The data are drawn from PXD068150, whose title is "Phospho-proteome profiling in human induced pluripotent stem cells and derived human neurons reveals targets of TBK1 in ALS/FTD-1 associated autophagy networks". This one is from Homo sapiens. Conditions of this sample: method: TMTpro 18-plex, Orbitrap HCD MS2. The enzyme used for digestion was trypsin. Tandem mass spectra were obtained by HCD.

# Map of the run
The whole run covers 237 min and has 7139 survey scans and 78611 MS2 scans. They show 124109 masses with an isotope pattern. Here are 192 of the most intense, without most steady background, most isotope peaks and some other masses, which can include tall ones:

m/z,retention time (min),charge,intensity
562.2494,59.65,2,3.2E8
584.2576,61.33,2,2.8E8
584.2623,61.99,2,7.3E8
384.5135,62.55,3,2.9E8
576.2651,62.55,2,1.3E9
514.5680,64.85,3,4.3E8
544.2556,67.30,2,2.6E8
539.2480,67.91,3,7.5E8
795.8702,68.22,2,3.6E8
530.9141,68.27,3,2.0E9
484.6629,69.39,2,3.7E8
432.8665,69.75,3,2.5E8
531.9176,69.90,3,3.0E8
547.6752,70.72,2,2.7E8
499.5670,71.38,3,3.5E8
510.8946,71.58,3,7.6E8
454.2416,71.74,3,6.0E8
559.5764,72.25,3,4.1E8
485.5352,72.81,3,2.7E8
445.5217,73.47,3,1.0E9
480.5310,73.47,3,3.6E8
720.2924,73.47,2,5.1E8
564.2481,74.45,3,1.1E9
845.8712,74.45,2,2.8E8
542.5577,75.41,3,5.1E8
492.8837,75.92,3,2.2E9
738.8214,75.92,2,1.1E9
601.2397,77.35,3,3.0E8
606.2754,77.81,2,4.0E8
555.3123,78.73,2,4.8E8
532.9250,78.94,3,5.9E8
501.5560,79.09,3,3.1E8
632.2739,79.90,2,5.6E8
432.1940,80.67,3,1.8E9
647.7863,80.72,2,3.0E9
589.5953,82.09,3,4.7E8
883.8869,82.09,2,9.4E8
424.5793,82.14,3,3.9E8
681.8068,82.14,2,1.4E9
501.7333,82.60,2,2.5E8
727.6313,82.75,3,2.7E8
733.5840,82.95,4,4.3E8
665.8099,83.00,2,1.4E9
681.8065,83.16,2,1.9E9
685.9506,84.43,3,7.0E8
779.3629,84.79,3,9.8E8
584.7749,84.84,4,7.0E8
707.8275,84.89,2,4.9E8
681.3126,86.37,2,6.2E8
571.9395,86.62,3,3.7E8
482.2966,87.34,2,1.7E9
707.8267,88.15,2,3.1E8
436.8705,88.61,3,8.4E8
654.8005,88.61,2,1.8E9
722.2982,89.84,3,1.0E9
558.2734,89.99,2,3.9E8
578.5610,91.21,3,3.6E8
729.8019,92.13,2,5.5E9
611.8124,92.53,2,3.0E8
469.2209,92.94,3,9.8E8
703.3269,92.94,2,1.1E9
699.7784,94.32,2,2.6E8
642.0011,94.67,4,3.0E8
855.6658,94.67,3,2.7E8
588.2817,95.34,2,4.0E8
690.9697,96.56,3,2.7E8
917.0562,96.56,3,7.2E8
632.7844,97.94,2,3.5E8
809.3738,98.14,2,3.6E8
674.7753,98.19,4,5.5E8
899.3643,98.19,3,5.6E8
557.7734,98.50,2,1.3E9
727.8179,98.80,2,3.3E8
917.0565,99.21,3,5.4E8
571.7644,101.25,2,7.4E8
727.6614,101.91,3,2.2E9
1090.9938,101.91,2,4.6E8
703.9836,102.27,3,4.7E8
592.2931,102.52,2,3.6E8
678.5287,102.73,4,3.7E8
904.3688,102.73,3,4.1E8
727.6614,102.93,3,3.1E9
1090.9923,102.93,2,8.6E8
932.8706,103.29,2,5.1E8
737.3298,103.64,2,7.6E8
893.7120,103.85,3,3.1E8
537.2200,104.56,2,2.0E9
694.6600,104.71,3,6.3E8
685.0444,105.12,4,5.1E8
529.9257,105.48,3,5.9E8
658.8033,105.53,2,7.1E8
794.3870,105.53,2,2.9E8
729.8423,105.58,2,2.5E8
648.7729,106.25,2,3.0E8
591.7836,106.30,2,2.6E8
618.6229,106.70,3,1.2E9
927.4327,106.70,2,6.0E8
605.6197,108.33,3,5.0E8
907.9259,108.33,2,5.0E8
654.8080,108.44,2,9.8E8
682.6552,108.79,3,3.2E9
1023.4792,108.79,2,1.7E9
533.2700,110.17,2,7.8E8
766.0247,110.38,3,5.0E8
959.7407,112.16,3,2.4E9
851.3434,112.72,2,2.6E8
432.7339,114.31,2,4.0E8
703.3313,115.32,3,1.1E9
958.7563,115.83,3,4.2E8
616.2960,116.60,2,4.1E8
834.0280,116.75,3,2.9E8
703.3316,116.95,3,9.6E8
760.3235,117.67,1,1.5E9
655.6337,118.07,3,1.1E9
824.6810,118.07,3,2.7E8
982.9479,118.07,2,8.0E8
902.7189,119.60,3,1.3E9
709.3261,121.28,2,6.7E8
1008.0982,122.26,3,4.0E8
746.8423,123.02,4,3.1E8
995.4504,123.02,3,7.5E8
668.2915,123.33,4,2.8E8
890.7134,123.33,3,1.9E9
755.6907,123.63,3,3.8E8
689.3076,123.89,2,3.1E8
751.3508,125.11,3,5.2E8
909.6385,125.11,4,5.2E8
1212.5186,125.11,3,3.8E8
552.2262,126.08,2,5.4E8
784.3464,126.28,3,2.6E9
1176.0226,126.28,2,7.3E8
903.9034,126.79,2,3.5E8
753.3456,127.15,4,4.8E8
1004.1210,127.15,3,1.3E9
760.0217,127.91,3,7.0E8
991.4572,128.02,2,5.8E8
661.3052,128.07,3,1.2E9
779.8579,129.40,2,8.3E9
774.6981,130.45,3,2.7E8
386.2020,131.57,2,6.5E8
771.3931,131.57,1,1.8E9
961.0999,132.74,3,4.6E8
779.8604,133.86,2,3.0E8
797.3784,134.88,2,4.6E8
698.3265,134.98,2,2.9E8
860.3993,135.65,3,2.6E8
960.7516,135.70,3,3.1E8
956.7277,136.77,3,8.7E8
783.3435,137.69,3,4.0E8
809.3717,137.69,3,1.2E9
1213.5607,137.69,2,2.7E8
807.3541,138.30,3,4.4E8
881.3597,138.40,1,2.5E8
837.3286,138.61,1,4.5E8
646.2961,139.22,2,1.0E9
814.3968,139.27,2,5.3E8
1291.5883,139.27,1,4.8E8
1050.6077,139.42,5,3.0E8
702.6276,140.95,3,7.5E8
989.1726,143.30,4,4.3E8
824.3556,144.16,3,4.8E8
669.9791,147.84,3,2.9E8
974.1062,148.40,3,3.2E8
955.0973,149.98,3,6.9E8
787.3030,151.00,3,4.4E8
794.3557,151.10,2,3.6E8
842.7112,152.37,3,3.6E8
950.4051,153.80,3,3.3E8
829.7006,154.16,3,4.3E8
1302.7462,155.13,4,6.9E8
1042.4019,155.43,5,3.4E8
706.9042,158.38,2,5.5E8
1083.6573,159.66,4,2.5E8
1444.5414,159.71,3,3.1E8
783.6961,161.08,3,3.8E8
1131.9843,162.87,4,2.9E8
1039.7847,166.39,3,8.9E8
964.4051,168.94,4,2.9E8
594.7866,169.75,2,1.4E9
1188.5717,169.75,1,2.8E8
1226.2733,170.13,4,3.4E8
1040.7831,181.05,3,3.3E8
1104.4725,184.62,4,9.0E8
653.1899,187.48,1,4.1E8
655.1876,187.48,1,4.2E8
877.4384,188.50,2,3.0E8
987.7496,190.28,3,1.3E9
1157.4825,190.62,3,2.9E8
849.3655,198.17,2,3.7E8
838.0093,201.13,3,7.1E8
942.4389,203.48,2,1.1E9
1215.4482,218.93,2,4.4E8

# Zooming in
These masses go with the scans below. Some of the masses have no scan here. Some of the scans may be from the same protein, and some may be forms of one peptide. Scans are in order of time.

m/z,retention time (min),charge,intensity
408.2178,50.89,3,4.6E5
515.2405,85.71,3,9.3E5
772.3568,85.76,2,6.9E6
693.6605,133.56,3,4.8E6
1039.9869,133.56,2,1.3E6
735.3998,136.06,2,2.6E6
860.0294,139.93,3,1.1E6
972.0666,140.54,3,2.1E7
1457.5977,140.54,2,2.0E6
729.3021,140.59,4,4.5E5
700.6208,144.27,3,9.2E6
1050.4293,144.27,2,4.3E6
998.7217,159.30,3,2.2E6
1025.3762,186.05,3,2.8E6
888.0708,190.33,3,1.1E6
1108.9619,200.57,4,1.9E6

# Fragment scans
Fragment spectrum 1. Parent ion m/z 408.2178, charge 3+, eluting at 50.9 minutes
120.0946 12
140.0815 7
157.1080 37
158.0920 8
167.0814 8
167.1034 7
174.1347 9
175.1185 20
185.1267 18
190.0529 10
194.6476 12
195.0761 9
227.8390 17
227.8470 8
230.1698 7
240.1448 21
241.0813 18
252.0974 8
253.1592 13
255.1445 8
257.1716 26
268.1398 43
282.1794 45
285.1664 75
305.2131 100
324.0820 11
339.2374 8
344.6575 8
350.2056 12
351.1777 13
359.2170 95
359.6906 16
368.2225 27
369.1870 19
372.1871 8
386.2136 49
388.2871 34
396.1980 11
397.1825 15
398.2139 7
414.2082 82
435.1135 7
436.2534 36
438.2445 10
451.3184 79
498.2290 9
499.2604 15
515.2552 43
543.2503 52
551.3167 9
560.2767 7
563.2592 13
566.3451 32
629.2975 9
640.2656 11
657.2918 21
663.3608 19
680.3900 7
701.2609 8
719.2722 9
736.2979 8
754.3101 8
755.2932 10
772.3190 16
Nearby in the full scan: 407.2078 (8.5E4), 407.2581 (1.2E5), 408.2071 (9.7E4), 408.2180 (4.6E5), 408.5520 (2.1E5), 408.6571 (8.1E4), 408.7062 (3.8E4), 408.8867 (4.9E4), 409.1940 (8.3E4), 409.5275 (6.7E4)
Peaks accounted for: 451.3184 is y1, 566.3451 is y2, 680.3900 is y3, 285.1664 is b2, 414.2082 is b3, 543.2503 is b4, 657.2918 is b5, 772.3190 is b6, 663.3608 is y3-NH3, 268.1398 is b2-NH3, 396.1980 is b3-H2O, 397.1825 is b3-NH3, 640.2656 is b5-NH3, 754.3101 is b6-H2O, 755.2932 is b6-NH3, 257.1716 is a2, 386.2136 is a3, 515.2552 is a4, 629.2975 is a5, 305.2131 is whole tag
Putative peptide: RQEENDK[+304.2071]
Confidence: firm, 98%
Alternatives: none

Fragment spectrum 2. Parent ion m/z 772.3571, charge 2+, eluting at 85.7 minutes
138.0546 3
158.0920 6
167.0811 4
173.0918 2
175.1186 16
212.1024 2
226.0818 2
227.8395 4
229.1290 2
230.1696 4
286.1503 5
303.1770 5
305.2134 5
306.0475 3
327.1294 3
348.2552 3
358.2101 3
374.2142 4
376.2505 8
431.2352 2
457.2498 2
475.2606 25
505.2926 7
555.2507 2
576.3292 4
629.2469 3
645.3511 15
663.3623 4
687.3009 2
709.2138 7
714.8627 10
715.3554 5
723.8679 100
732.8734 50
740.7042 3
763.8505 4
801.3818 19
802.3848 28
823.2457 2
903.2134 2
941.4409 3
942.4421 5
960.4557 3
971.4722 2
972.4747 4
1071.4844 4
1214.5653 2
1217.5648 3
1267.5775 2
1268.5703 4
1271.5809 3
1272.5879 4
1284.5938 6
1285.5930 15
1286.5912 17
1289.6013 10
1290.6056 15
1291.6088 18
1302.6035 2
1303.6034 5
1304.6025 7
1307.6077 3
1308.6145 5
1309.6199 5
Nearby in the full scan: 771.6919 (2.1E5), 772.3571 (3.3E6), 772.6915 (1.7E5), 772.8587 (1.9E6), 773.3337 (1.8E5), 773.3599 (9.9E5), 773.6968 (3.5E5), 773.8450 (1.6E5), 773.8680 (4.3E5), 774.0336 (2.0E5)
Peaks accounted for: 175.1186 is y1, 303.1770 is y3, 374.2142 is y4, 475.2606 is y5, 801.3818 is y8, 376.2505 is b1, 505.2926 is b2, 576.3292 is b3, 158.0920 is y1-NH3, 229.1290 is y2-NH3, 286.1503 is y3-NH3, 457.2498 is y5-H2O, 687.3009 is y7-NH3, 941.4409 is y10-H3PO4, 645.3511 is b4-H3PO4, 971.4722 is b7-H3PO4, 348.2552 is a1, 327.1294 is internal-PND, 305.2134 is whole tag
Putative peptide: [+304.2071]-AEAS[+79.9663]PNDTAGAR
Confidence: firm, 99%
Alternatives: none

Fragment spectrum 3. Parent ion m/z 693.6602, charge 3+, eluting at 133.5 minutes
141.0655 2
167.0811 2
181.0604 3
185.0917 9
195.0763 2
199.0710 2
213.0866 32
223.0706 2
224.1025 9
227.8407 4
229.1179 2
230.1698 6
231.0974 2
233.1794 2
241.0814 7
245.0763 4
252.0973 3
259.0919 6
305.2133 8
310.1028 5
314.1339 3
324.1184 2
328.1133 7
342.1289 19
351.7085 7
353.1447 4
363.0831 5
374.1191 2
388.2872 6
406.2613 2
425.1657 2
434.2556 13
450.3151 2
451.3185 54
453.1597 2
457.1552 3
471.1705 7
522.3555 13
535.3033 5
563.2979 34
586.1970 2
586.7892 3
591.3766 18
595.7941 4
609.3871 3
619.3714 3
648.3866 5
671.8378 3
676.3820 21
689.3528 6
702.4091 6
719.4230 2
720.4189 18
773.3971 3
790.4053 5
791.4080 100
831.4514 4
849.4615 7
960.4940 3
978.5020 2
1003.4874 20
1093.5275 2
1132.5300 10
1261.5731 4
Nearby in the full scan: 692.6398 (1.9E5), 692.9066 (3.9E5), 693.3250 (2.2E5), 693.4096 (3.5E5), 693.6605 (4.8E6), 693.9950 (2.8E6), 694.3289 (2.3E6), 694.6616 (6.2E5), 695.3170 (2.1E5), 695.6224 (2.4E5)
Peaks accounted for: 451.3185 is y1, 522.3555 is y2, 689.3528 is y3, 434.2556 is b1, 563.2979 is b2, 676.3820 is b3, 791.4080 is b4, 1003.4874 is b6, 1132.5300 is b7, 1261.5731 is b8, 591.3766 is y3-H3PO4, 720.4189 is y4-H3PO4, 849.4615 is y5-H3PO4, 978.5020 is y6-H3PO4, 1093.5275 is y7-H3PO4, 595.7941 is y8-H3PO4 2+, 773.3971 is b4-H2O, 406.2613 is a1, 535.3033 is a2, 648.3866 is a3, 185.0917 is internal-DP-CO, 213.0866 is internal-DP, 229.1179 is internal-ID, 231.0974 is internal-EE-CO, 241.0814 is internal-EE-H2O, 245.0763 is internal-DE, 259.0919 is internal-EE, 324.1184 is internal-PDE-H2O, 328.1133 is internal-DPD, 342.1289 is internal-PDE, 374.1191 is internal-DEE, 457.1552 is internal-DPDE, 471.1705 is internal-PDEE, 305.2133 is whole tag
Putative peptide: [+304.2071]-EEIDPDEEES[+79.9663]AK[+304.2071]
Confidence: firm, 99%
Alternatives: none

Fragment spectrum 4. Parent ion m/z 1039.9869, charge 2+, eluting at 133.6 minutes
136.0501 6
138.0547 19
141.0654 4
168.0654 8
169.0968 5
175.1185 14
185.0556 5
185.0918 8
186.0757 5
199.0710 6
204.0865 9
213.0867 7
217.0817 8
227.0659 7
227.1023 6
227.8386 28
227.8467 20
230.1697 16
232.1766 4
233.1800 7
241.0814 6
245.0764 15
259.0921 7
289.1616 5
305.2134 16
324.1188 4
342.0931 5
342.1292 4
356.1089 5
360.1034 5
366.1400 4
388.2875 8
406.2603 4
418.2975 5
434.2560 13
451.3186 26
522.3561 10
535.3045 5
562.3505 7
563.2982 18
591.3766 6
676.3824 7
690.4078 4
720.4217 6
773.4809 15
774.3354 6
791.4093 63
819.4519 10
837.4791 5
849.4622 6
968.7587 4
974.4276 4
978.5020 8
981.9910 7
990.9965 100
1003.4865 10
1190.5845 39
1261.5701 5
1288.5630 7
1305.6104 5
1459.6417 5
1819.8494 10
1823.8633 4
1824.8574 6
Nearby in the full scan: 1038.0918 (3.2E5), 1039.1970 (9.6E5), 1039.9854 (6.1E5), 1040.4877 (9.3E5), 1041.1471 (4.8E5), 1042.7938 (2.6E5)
The same neutral mass as scan 3, in a different charge state and at about the same time. Recurring here: that scan's b1, b2, b3, b4, b6, b8, y1 and y2.
Peaks accounted for: 451.3186 is y1, 522.3561 is y2, 1288.5630 is y8, 434.2560 is b1, 563.2982 is b2, 676.3824 is b3, 791.4093 is b4, 1003.4865 is b6, 1261.5701 is b8, 591.3766 is y3-H3PO4, 720.4217 is y4-H3PO4, 849.4622 is y5-H3PO4, 978.5020 is y6-H3PO4, 1190.5845 is y8-H3PO4, 1305.6104 is y9-H3PO4, 1459.6417 is b10-H3PO4, 406.2603 is a1, 535.3045 is a2, 990.9965 is precursor-H3PO4 2+, 185.0918 is internal-DP-CO, 213.0867 is internal-DP, 217.0817 is internal-DE-CO, 227.0659 is internal-DE-H2O, 241.0814 is internal-EE-H2O, 245.0764 is internal-DE, 259.0921 is internal-EE, 324.1188 is internal-PDE-H2O, 342.1292 is internal-PDE, 305.2134 is whole tag
Putative peptide: [+304.2071]-EEIDPDEEES[+79.9663]AK[+304.2071]
Confidence: firm, 99%
Alternatives: none

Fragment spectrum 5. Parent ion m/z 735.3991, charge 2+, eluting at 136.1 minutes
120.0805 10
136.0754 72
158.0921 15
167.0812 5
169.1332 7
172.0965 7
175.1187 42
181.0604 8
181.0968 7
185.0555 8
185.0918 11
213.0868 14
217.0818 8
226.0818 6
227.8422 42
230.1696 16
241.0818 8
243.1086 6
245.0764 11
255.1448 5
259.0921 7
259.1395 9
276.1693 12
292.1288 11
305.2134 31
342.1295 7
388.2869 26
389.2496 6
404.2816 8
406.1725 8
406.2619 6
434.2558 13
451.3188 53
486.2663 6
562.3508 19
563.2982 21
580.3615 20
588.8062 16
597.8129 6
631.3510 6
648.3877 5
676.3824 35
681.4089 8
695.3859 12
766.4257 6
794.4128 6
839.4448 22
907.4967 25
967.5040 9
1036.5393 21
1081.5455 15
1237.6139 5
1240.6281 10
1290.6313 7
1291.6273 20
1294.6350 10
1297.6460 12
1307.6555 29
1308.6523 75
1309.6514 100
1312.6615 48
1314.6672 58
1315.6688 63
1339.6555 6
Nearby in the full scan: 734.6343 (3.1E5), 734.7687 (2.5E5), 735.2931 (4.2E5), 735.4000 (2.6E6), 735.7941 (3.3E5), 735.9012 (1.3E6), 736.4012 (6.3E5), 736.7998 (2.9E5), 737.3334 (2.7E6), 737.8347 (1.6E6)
Peaks accounted for: 175.1187 is y1, 276.1693 is y2, 389.2496 is y3, 631.3510 is y5, 794.4128 is y6, 907.4967 is y7, 1036.5393 is y8, 434.2558 is b1, 563.2982 is b2, 676.3824 is b3, 839.4448 is b4, 967.5040 is b5, 1081.5455 is b6, 158.0921 is y1-NH3, 259.1395 is y2-NH3, 486.2663 is y4-NH3, 406.2619 is a1, 648.3877 is a3, 406.1725 is internal-YQN, 136.0754 is immonium Y, 305.2134 is whole tag
Putative peptide: [+304.2071]-EELYQNLTR
Confidence: firm, 99%
Alternatives: none

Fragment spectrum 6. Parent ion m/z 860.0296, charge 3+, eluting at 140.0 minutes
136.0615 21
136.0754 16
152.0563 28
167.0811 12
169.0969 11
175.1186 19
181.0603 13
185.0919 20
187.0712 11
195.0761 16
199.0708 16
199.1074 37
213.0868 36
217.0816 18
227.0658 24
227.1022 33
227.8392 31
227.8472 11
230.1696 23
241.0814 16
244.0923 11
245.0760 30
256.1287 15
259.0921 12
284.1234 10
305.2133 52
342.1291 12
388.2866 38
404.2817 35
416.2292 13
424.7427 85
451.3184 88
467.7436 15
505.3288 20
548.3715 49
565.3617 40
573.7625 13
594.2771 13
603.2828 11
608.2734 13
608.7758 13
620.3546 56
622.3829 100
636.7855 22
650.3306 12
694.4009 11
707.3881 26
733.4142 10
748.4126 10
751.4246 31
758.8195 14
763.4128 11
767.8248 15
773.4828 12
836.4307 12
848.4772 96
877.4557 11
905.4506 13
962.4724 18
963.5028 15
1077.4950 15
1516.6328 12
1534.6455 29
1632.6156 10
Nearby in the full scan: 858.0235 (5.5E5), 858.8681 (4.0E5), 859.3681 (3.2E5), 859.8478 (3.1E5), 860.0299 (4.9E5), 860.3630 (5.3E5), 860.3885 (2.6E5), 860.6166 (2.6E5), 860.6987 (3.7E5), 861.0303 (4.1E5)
Peaks accounted for: 451.3184 is y1, 565.3617 is y2, 622.3829 is y3, 751.4246 is y4, 848.4772 is y5, 424.7427 is y5 2+, 963.5028 is y6, 404.2817 is b1, 505.3288 is b2, 620.3546 is b3, 707.3881 is b4, 836.4307 is b5, 733.4142 is y4-H2O, 416.2292 is y5-NH3 2+, 905.4506 is b6-H3PO4, 962.4724 is b7-H3PO4, 1077.4950 is b8-H3PO4, 1632.6156 is b13-H3PO4, 185.0919 is internal-DP-CO, 187.0712 is internal-GE, 199.0708 is internal-TD-H2O, 199.1074 is internal-PE-CO, 213.0868 is internal-DP, 217.0816 is internal-TD, 227.0658 is internal-ED-H2O, 227.1022 is internal-PE, 245.0760 is internal-ED, 284.1234 is internal-PEG, 342.1291 is internal-EDP, 305.2133 is whole tag
Putative peptide: [+304.2071]-VTDSES[+79.9663]GDSS[+79.9663]GEDPEGNK[+304.2071]
Confidence: tentative, 50%
Alternatives: [+304.2071]-VTDSES[+79.9663]GDS[+79.9663]SGEDPEGNK[+304.2071] (tentative, 45%)

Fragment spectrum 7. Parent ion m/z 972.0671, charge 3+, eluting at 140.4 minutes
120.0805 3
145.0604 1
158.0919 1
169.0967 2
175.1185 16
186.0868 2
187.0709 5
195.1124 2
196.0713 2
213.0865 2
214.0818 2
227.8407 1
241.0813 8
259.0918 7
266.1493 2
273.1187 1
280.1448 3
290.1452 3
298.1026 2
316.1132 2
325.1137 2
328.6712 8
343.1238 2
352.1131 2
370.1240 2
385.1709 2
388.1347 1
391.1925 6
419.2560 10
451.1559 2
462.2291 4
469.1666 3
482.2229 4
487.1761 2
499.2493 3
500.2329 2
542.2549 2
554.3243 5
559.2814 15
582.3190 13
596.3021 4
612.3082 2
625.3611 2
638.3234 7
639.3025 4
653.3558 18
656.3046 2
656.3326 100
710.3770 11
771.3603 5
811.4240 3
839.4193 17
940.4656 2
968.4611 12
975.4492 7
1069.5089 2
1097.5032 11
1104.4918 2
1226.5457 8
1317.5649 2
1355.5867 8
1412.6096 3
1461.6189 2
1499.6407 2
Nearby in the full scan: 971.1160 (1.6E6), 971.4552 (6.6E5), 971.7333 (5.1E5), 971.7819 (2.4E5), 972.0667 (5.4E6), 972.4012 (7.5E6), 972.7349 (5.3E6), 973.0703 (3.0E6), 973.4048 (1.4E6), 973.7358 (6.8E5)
Peaks accounted for: 175.1185 is y1, 290.1452 is y2, 391.1925 is y3, 462.2291 is y4, 559.2814 is y5, 280.1448 is y5 2+, 656.3326 is y6, 328.6712 is y6 2+, 771.3603 is y7, 975.4492 is y9, 1104.4918 is y10, 419.2560 is b1, 582.3190 is b2, 653.3558 is b3, 710.3770 is b4, 839.4193 is b5, 968.4611 is b6, 1097.5032 is b7, 1226.5457 is b8, 1355.5867 is b9, 1412.6096 is b10, 1499.6407 is b11, 158.0919 is y1-NH3, 273.1187 is y2-NH3, 542.2549 is y5-NH3, 638.3234 is y6-H2O, 639.3025 is y6-NH3, 1317.5649 is y13-H3PO4, 1461.6189 is y15-H3PO4, 554.3243 is a2, 625.3611 is a3, 811.4240 is a5, 940.4656 is a6, 1069.5089 is a7, 145.0604 is internal-GS, 169.0967 is internal-PA, 187.0709 is internal-GE, 195.1124 is internal-PP, 213.0865 is internal-DP, 241.0813 is internal-EE-H2O, 259.0918 is internal-EE, 266.1493 is internal-PPA, 298.1026 is internal-GEE-H2O, 316.1132 is internal-GEE, 370.1240 is internal-EEE-H2O, 385.1709 is internal-PATD, 388.1347 is internal-EEE, 482.2229 is internal-PPATD, 120.0805 is immonium F
Putative peptide: [+304.2071]-NYAGEEEEEGSGSS[+79.9663]EGFDPPATDR
Confidence: tentative, 55%
Alternatives: [+304.2071]-NYAGEEEEEGSGS[+79.9663]SEGFDPPATDR (tentative, 40%)

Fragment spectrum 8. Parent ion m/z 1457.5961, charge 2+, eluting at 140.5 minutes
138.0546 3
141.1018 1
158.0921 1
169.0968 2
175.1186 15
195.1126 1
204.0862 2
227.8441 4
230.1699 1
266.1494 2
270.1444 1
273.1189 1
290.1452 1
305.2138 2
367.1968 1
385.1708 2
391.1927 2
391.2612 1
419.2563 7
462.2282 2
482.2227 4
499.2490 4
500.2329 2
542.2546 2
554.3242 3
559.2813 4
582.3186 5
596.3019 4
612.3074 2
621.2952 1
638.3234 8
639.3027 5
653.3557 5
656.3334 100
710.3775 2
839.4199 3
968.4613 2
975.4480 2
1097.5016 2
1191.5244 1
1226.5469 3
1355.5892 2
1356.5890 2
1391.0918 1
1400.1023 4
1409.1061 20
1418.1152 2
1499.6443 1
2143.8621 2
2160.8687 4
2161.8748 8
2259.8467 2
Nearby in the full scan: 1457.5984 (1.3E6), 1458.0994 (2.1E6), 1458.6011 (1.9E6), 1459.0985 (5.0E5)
Peaks accounted for: 175.1186 is y1, 290.1452 is y2, 391.1927 is y3, 462.2282 is y4, 559.2813 is y5, 656.3334 is y6, 975.4480 is y9, 1191.5244 is y11, 419.2563 is b1, 582.3186 is b2, 653.3557 is b3, 710.3775 is b4, 839.4199 is b5, 968.4613 is b6, 1097.5016 is b7, 1226.5469 is b8, 1355.5892 is b9, 1499.6443 is b11, 158.0921 is y1-NH3, 273.1189 is y2-NH3, 542.2546 is y5-NH3, 638.3234 is y6-H2O, 639.3027 is y6-NH3, 2160.8687 is b18-H3PO4, 391.2612 is a1, 554.3242 is a2, 141.1018 is internal-PA-CO, 169.0968 is internal-PA, 195.1126 is internal-PP, 266.1494 is internal-PPA, 270.1444 is internal-PAT, 367.1968 is internal-PPAT, 385.1708 is internal-PATD, 482.2227 is internal-PPATD, 305.2138 is whole tag, 1356.5890 is b9 13C, 2161.8748 is b18-H3PO4 13C
Putative peptide: [+304.2071]-NYAGEEEEEGSGS[+79.9663]SEGFDPPATDR
Confidence: good, 85%
Alternatives: [+304.2071]-NYAGEEEEEGS[+79.9663]GSSEGFDPPATDR (speculative, 5%)

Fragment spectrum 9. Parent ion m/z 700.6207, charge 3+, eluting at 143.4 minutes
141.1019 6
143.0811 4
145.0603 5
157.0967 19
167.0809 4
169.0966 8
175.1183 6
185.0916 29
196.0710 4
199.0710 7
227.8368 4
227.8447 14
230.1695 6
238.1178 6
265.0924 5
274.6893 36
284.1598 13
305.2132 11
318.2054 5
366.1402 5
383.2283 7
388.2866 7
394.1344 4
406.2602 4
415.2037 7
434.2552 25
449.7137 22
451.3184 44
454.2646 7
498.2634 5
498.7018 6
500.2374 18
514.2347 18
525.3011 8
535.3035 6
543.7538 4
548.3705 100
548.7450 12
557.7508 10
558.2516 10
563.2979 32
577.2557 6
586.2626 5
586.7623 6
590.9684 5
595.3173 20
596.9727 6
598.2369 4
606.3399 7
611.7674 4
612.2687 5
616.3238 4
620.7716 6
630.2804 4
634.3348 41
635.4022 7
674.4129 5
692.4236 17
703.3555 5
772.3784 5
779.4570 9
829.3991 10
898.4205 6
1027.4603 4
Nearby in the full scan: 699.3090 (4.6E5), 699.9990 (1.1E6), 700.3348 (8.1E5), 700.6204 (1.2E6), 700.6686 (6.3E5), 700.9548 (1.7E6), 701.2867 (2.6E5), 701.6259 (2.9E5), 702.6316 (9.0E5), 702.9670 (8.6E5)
Peaks accounted for: 451.3184 is y1, 548.3705 is y2, 274.6893 is y2 2+, 635.4022 is y3, 318.2054 is y3 2+, 692.4236 is y4, 779.4570 is y5, 434.2552 is b1, 563.2979 is b2, 634.3348 is b3, 674.4129 is y4-H2O, 558.2516 is y8-NH3 2+, 616.3238 is b3-H2O, 703.3555 is b4-H3PO4, 406.2602 is a1, 535.3035 is a2, 606.3399 is a3, 145.0603 is internal-SG, 157.0967 is internal-SP-CO, 167.0809 is internal-SP-H2O, 185.0916 is internal-SP, 305.2132 is whole tag
Putative peptide: [+304.2071]-EEAS[+79.9663]S[+79.9663]GS[+79.9663]ESGSPK[+304.2071]
Confidence: good, 85%
Alternatives: none

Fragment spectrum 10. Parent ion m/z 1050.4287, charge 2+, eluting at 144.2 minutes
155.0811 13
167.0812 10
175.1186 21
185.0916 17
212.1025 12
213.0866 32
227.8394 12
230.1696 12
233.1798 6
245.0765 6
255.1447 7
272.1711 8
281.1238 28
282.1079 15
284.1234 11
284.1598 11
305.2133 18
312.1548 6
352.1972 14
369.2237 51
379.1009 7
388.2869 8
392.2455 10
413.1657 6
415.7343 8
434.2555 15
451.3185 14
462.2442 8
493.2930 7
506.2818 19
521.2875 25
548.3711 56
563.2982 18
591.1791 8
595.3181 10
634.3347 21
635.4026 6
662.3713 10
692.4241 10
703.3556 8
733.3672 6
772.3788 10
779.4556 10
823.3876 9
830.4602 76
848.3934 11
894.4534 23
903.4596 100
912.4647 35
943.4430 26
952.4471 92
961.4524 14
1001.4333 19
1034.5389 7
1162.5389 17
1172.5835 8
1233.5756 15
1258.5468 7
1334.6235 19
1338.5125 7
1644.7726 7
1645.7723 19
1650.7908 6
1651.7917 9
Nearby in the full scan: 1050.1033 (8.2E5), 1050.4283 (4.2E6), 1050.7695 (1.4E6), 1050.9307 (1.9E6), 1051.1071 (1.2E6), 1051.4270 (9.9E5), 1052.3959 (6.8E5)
The same neutral mass as scan 9, at another charge. Shared peaks include that scan's b1, b2, b3, y1, y2, y3, y4 and y5.
Peaks accounted for: 451.3185 is y1, 548.3711 is y2, 635.4026 is y3, 692.4241 is y4, 779.4556 is y5, 434.2555 is b1, 563.2982 is b2, 634.3347 is b3, 1034.5389 is y8-H3PO4, 703.3556 is b4-H3PO4, 1001.4333 is precursor-H3PO4 2+, 305.2133 is whole tag
Putative peptide: [+304.2071]-EEAS[+79.9663]S[+79.9663]GS[+79.9663]ESGSPK[+304.2071]
Confidence: good, 95%
Alternatives: none

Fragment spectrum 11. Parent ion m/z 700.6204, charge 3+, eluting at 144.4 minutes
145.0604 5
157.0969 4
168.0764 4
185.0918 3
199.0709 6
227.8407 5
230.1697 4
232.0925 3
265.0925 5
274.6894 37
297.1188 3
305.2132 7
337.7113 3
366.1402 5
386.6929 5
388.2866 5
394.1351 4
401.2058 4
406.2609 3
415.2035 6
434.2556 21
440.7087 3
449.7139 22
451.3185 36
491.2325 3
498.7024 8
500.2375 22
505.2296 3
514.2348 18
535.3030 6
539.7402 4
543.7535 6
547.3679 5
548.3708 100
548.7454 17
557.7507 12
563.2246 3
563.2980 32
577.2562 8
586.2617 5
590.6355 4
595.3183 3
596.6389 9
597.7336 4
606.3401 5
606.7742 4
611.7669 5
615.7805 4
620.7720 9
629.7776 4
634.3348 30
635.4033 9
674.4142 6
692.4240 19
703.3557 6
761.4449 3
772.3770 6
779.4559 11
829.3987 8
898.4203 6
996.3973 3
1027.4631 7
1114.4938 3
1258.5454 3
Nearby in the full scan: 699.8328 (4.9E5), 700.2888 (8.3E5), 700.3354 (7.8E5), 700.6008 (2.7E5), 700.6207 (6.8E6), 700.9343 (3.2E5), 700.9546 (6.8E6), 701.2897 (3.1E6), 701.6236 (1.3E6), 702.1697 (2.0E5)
The same precursor as scan 9. Recurring here: that scan's b2, b3, y1, y2, y2 2+, y3, y4 and y5.
Peaks accounted for: 451.3185 is y1, 548.3708 is y2, 274.6894 is y2 2+, 635.4033 is y3, 692.4240 is y4, 779.4559 is y5, 434.2556 is b1, 563.2980 is b2, 634.3348 is b3, 674.4142 is y4-H2O, 337.7113 is y4-H2O 2+, 761.4449 is y5-H2O, 703.3557 is b4-H3PO4, 406.2609 is a1, 535.3030 is a2, 606.3401 is a3, 145.0604 is internal-SG, 157.0969 is internal-SP-CO, 185.0918 is internal-SP, 232.0925 is internal-SGS, 305.2132 is whole tag
Putative peptide: [+304.2071]-EEAS[+79.9663]S[+79.9663]GS[+79.9663]ESGSPK[+304.2071]
Confidence: fair, 75%
Alternatives: [+304.2071]-EEAS[+79.9663]SGS[+79.9663]ES[+79.9663]GSPK[+304.2071] (speculative, 10%); [+304.2071]-EEASS[+79.9663]GS[+79.9663]ES[+79.9663]GSPK[+304.2071] (speculative, 5%)

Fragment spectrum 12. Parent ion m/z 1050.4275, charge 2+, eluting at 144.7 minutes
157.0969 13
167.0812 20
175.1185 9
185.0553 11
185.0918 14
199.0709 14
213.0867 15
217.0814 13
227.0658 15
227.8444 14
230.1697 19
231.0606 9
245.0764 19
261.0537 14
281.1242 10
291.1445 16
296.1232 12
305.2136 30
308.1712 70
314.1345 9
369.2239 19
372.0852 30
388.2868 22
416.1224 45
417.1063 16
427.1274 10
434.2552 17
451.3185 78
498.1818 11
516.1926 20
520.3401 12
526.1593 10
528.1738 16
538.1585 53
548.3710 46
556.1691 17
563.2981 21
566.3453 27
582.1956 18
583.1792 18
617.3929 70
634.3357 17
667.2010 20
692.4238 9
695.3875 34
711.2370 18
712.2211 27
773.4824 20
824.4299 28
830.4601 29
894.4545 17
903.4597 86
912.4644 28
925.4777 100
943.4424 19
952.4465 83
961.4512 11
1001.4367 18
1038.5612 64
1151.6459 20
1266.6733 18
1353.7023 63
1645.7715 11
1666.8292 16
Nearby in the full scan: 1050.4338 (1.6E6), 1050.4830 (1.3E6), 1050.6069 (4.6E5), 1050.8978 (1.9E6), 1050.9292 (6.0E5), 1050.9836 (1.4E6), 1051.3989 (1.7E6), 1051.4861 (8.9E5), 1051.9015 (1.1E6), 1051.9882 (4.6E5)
Peaks accounted for: 451.3185 is y1, 548.3710 is y2, 692.4238 is y4, 434.2552 is b1, 563.2981 is b2, 634.3357 is b3, 617.3929 is y3-H2O, 1001.4367 is precursor-H3PO4 2+, 305.2136 is whole tag
Putative peptide: [+304.2071]-EEAS[+79.9663]S[+79.9663]GSES[+79.9663]GSPK[+304.2071]
Confidence: speculative, 25%
Alternatives: [+304.2071]-EEAS[+79.9663]SGS[+79.9663]ES[+79.9663]GSPK[+304.2071] (speculative, 25%); [+304.2071]-EEAS[+79.9663]SGSES[+79.9663]GS[+79.9663]PK[+304.2071] (speculative, 10%); [+304.2071]-EEAS[+79.9663]S[+79.9663]GS[+79.9663]ESGSPK[+304.2071] (speculative, 10%)

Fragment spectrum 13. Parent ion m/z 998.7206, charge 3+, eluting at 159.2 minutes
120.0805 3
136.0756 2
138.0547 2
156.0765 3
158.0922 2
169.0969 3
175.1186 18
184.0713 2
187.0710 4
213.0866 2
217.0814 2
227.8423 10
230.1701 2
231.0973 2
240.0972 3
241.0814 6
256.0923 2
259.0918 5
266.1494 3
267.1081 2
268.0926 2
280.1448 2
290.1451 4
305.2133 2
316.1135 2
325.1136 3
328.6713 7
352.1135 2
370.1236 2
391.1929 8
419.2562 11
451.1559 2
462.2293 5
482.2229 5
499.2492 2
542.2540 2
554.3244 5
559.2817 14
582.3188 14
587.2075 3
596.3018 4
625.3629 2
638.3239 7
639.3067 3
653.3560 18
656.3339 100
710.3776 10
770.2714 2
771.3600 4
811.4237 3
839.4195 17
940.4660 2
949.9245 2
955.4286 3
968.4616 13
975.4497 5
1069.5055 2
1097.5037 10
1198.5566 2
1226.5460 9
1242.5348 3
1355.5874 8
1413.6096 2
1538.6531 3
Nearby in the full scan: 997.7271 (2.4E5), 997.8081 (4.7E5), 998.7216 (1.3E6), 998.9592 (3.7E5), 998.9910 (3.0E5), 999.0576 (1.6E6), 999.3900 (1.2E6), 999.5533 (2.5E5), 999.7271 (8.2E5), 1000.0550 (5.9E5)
Peaks accounted for: 175.1186 is y1, 290.1451 is y2, 391.1929 is y3, 462.2293 is y4, 559.2817 is y5, 280.1448 is y5 2+, 656.3339 is y6, 328.6713 is y6 2+, 771.3600 is y7, 975.4497 is y9, 419.2562 is b1, 582.3188 is b2, 653.3560 is b3, 710.3776 is b4, 839.4195 is b5, 968.4616 is b6, 1097.5037 is b7, 1226.5460 is b8, 1355.5874 is b9, 158.0922 is y1-NH3, 542.2540 is y5-NH3, 638.3239 is y6-H2O, 639.3067 is y6-NH3, 1538.6531 is b12-H3PO4, 554.3244 is a2, 625.3629 is a3, 811.4237 is a5, 940.4660 is a6, 1069.5055 is a7, 1198.5566 is a8, 169.0969 is internal-PA, 187.0710 is internal-GE, 213.0866 is internal-DP, 217.0814 is internal-TD, 231.0973 is internal-EE-CO, 241.0814 is internal-EE-H2O, 259.0918 is internal-EE, 266.1494 is internal-PPA, 316.1135 is internal-GEE, 482.2229 is internal-PPATD, 120.0805 is immonium F, 136.0756 is immonium Y, 305.2133 is whole tag
Putative peptide: [+304.2071]-NYAGEEEEEGS[+79.9663]GSS[+79.9663]EGFDPPATDR
Confidence: tentative, 40%
Alternatives: [+304.2071]-NYAGEEEEEGS[+79.9663]GS[+79.9663]SEGFDPPATDR (speculative, 35%); [+304.2071]-NYAGEEEEEGSGS[+79.9663]S[+79.9663]EGFDPPATDR (speculative, 20%)

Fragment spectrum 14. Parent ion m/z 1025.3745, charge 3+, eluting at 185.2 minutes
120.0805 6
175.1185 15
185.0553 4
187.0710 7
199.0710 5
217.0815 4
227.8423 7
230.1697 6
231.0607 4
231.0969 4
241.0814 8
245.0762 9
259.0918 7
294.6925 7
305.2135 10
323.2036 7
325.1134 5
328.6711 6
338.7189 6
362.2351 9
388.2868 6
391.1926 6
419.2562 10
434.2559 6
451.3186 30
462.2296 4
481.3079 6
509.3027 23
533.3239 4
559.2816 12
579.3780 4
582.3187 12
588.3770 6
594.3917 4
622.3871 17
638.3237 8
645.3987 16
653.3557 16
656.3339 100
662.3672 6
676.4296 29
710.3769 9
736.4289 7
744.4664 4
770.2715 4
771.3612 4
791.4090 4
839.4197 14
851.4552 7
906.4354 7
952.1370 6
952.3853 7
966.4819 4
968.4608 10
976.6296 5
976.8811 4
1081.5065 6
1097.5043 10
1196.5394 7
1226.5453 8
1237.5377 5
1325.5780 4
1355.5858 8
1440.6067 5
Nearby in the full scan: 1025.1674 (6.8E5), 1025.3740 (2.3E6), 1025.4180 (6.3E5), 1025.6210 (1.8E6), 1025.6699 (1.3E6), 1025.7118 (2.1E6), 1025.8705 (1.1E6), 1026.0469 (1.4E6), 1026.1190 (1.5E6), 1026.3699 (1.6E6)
Against scan 8, the neutral mass is about 159.92 Da heavier. The peaks in common include scan 8's b7, b8, b9, y1, y3, y4, y5 and y6.
Peaks accounted for: 175.1185 is y1, 391.1926 is y3, 462.2296 is y4, 559.2816 is y5, 656.3339 is y6, 328.6711 is y6 2+, 771.3612 is y7, 419.2562 is b1, 582.3187 is b2, 653.3557 is b3, 710.3769 is b4, 839.4197 is b5, 968.4608 is b6, 1097.5043 is b7, 1226.5453 is b8, 1355.5858 is b9, 638.3237 is y6-H2O, 187.0710 is internal-GE, 199.0710 is internal-TD-H2O, 217.0815 is internal-TD, 231.0969 is internal-EE-CO, 241.0814 is internal-EE-H2O, 259.0918 is internal-EE, 120.0805 is immonium F, 305.2135 is whole tag
Putative peptide: [+304.2071]-NYAGEEEEEGS[+79.9663]GS[+79.9663]S[+79.9663]EGFDPPATDR
Confidence: good, 90%
Alternatives: none

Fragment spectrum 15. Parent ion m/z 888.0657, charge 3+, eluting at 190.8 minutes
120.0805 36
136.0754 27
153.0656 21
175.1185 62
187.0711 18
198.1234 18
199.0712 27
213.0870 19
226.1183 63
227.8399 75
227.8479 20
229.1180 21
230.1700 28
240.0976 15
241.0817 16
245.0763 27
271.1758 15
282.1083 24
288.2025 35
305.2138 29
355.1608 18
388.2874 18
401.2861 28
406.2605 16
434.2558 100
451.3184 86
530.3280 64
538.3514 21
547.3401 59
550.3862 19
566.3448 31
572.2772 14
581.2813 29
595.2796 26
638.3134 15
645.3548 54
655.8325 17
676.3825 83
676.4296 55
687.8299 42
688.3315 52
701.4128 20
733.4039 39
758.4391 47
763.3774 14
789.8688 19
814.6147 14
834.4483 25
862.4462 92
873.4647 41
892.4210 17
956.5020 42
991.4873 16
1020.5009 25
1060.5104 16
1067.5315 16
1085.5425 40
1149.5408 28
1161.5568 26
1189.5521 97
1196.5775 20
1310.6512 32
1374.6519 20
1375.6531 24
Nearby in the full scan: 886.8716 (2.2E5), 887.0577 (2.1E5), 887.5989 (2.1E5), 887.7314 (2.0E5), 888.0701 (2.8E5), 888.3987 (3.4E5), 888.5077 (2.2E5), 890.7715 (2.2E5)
Peaks accounted for: 175.1185 is y1, 288.2025 is y2, 401.2861 is y3, 530.3280 is y4, 645.3548 is y5, 758.4391 is y6, 873.4647 is y7, 1020.5009 is y8, 1149.5408 is y9, 1374.6519 is y11, 687.8299 is y11 2+, 434.2558 is b1, 547.3401 is b2, 676.3825 is b3, 733.4039 is b4, 862.4462 is b5, 991.4873 is b6, 271.1758 is y2-NH3, 956.5020 is y8-CH4SO, 1085.5425 is y9-CH4SO, 1310.6512 is y11-CH4SO, 655.8325 is y11-CH4SO 2+, 1060.5104 is b7-H3PO4, 1189.5521 is b8-H3PO4, 406.2605 is a1, 834.4483 is a5, 187.0711 is internal-EG, 198.1234 is internal-PQ-CO, 226.1183 is internal-PQ, 229.1180 is internal-DI, 245.0763 is internal-DE, 355.1608 is internal-EPQ, 305.2138 is whole tag, 688.3315 is y11 2+ 13C, 1375.6531 is y11 13C
Putative peptide: [+304.2071]-ELEGEES[+79.9663]EPQEM[+15.9949]DIDEILR selected as M+1
Confidence: firm, 99%
Alternatives: none

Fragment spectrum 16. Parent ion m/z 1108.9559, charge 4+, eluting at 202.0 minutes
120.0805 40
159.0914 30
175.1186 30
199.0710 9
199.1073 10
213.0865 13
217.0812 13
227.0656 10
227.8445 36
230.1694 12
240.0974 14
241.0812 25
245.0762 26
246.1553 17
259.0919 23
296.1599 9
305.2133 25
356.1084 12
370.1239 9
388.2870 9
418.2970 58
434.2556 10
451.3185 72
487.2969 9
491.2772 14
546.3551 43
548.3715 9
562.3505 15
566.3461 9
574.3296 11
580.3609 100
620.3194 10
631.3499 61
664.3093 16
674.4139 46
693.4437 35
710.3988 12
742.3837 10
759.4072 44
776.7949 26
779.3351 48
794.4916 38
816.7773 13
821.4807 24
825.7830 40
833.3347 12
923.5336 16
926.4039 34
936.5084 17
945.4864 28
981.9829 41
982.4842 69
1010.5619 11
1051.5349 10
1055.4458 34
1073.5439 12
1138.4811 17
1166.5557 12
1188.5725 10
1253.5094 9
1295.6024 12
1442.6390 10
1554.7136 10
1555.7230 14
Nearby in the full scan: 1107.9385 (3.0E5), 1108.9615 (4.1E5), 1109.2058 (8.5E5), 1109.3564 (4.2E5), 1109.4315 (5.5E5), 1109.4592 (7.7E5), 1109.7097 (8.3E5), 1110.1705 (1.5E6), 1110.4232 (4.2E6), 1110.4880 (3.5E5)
Peaks accounted for: 451.3185 is y1, 580.3609 is y2, 693.4437 is y3, 794.4916 is y4, 923.5336 is y5, 1010.5619 is y6, 620.3194 is y8 2+, 434.2556 is b1, 664.3093 is b3, 779.3351 is b4, 926.4039 is b5, 1055.4458 is b6, 562.3505 is y2-H2O, 1138.4811 is b7-H3PO4, 1253.5094 is b8-H3PO4, 120.0805 is immonium F, 305.2133 is whole tag
Putative peptide: [+304.2071]-EDDDFET[+79.9663]DS[+79.9663]DDLIEM[+15.9949]TGEGVDEQQDNSETIEK[+304.2071]
Confidence: fair, 70%
Alternatives: [+304.2071]-EDDDFETDS[+79.9663]DDLIEM[+15.9949]T[+79.9663]GEGVDEQQDNSETIEK[+304.2071] (speculative, 15%); [+304.2071]-EDDDFET[+79.9663]DSDDLIEM[+15.9949]T[+79.9663]GEGVDEQQDNSETIEK[+304.2071] (speculative, 5%)

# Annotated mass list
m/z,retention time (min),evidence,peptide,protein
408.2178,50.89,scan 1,RQEENDK[+304.2071],SPTAN1
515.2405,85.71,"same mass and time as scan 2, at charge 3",[+304.2071]-AEAS[+79.9663]PNDTAGAR,CIC
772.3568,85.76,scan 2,[+304.2071]-AEAS[+79.9663]PNDTAGAR,CIC
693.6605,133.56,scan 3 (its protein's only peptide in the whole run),[+304.2071]-EEIDPDEEES[+79.9663]AK[+304.2071],BMS1 (rests on one peptide)
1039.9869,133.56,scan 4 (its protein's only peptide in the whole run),[+304.2071]-EEIDPDEEES[+79.9663]AK[+304.2071],BMS1 (rests on one peptide)
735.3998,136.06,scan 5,[+304.2071]-EELYQNLTR,SPTAN1
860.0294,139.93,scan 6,[+304.2071]-VTDSES[+79.9663]GDSS[+79.9663]GEDPEGNK[+304.2071] (site uncertain),CIC
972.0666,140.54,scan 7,[+304.2071]-NYAGEEEEEGSGSS[+79.9663]EGFDPPATDR (site uncertain),YBX3
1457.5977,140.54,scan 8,[+304.2071]-NYAGEEEEEGSGS[+79.9663]SEGFDPPATDR (site uncertain),YBX3
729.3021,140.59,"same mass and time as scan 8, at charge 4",[+304.2071]-NYAGEEEEEGSGS[+79.9663]SEGFDPPATDR (site uncertain),YBX3
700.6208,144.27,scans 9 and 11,[+304.2071]-EEAS[+79.9663]S[+79.9663]GS[+79.9663]ESGSPK[+304.2071],CHD2
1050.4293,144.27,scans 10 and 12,[+304.2071]-EEAS[+79.9663]S[+79.9663]GS[+79.9663]ESGSPK[+304.2071],CHD2
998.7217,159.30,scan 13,[+304.2071]-NYAGEEEEEGS[+79.9663]GSS[+79.9663]EGFDPPATDR (site uncertain),YBX3
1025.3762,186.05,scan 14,[+304.2071]-NYAGEEEEEGS[+79.9663]GS[+79.9663]S[+79.9663]EGFDPPATDR,YBX3
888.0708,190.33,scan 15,[+304.2071]-ELEGEES[+79.9663]EPQEM[+15.9949]DIDEILR selected as M+1,CHD2
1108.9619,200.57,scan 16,[+304.2071]-EDDDFET[+79.9663]DS[+79.9663]DDLIEM[+15.9949]TGEGVDEQQDNSETIEK[+304.2071] (site uncertain),CHD2

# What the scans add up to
- Scans 1 and 5: 2 peptides of Spectrin alpha chain, non-erythrocytic 1 (SPTAN1, Q13813). These scans cover residues 2199-2205 and 2427-2435 of its 2472 residues.
- Scans 2 and 6: 2 peptides of Protein capicua homolog (CIC, Q96RK0). These scans cover residues 1380-1397 and 1606-1617 of its 2517 residues.
- Scans 9, 10, 11, 15 and 16: 3 peptides of Chromodomain-helicase-DNA-binding protein 2 (CHD2, O14647). These scans cover residues 126-138, 234-265 and 982-1000 of its 1828 residues. Scan 12 may belong here too.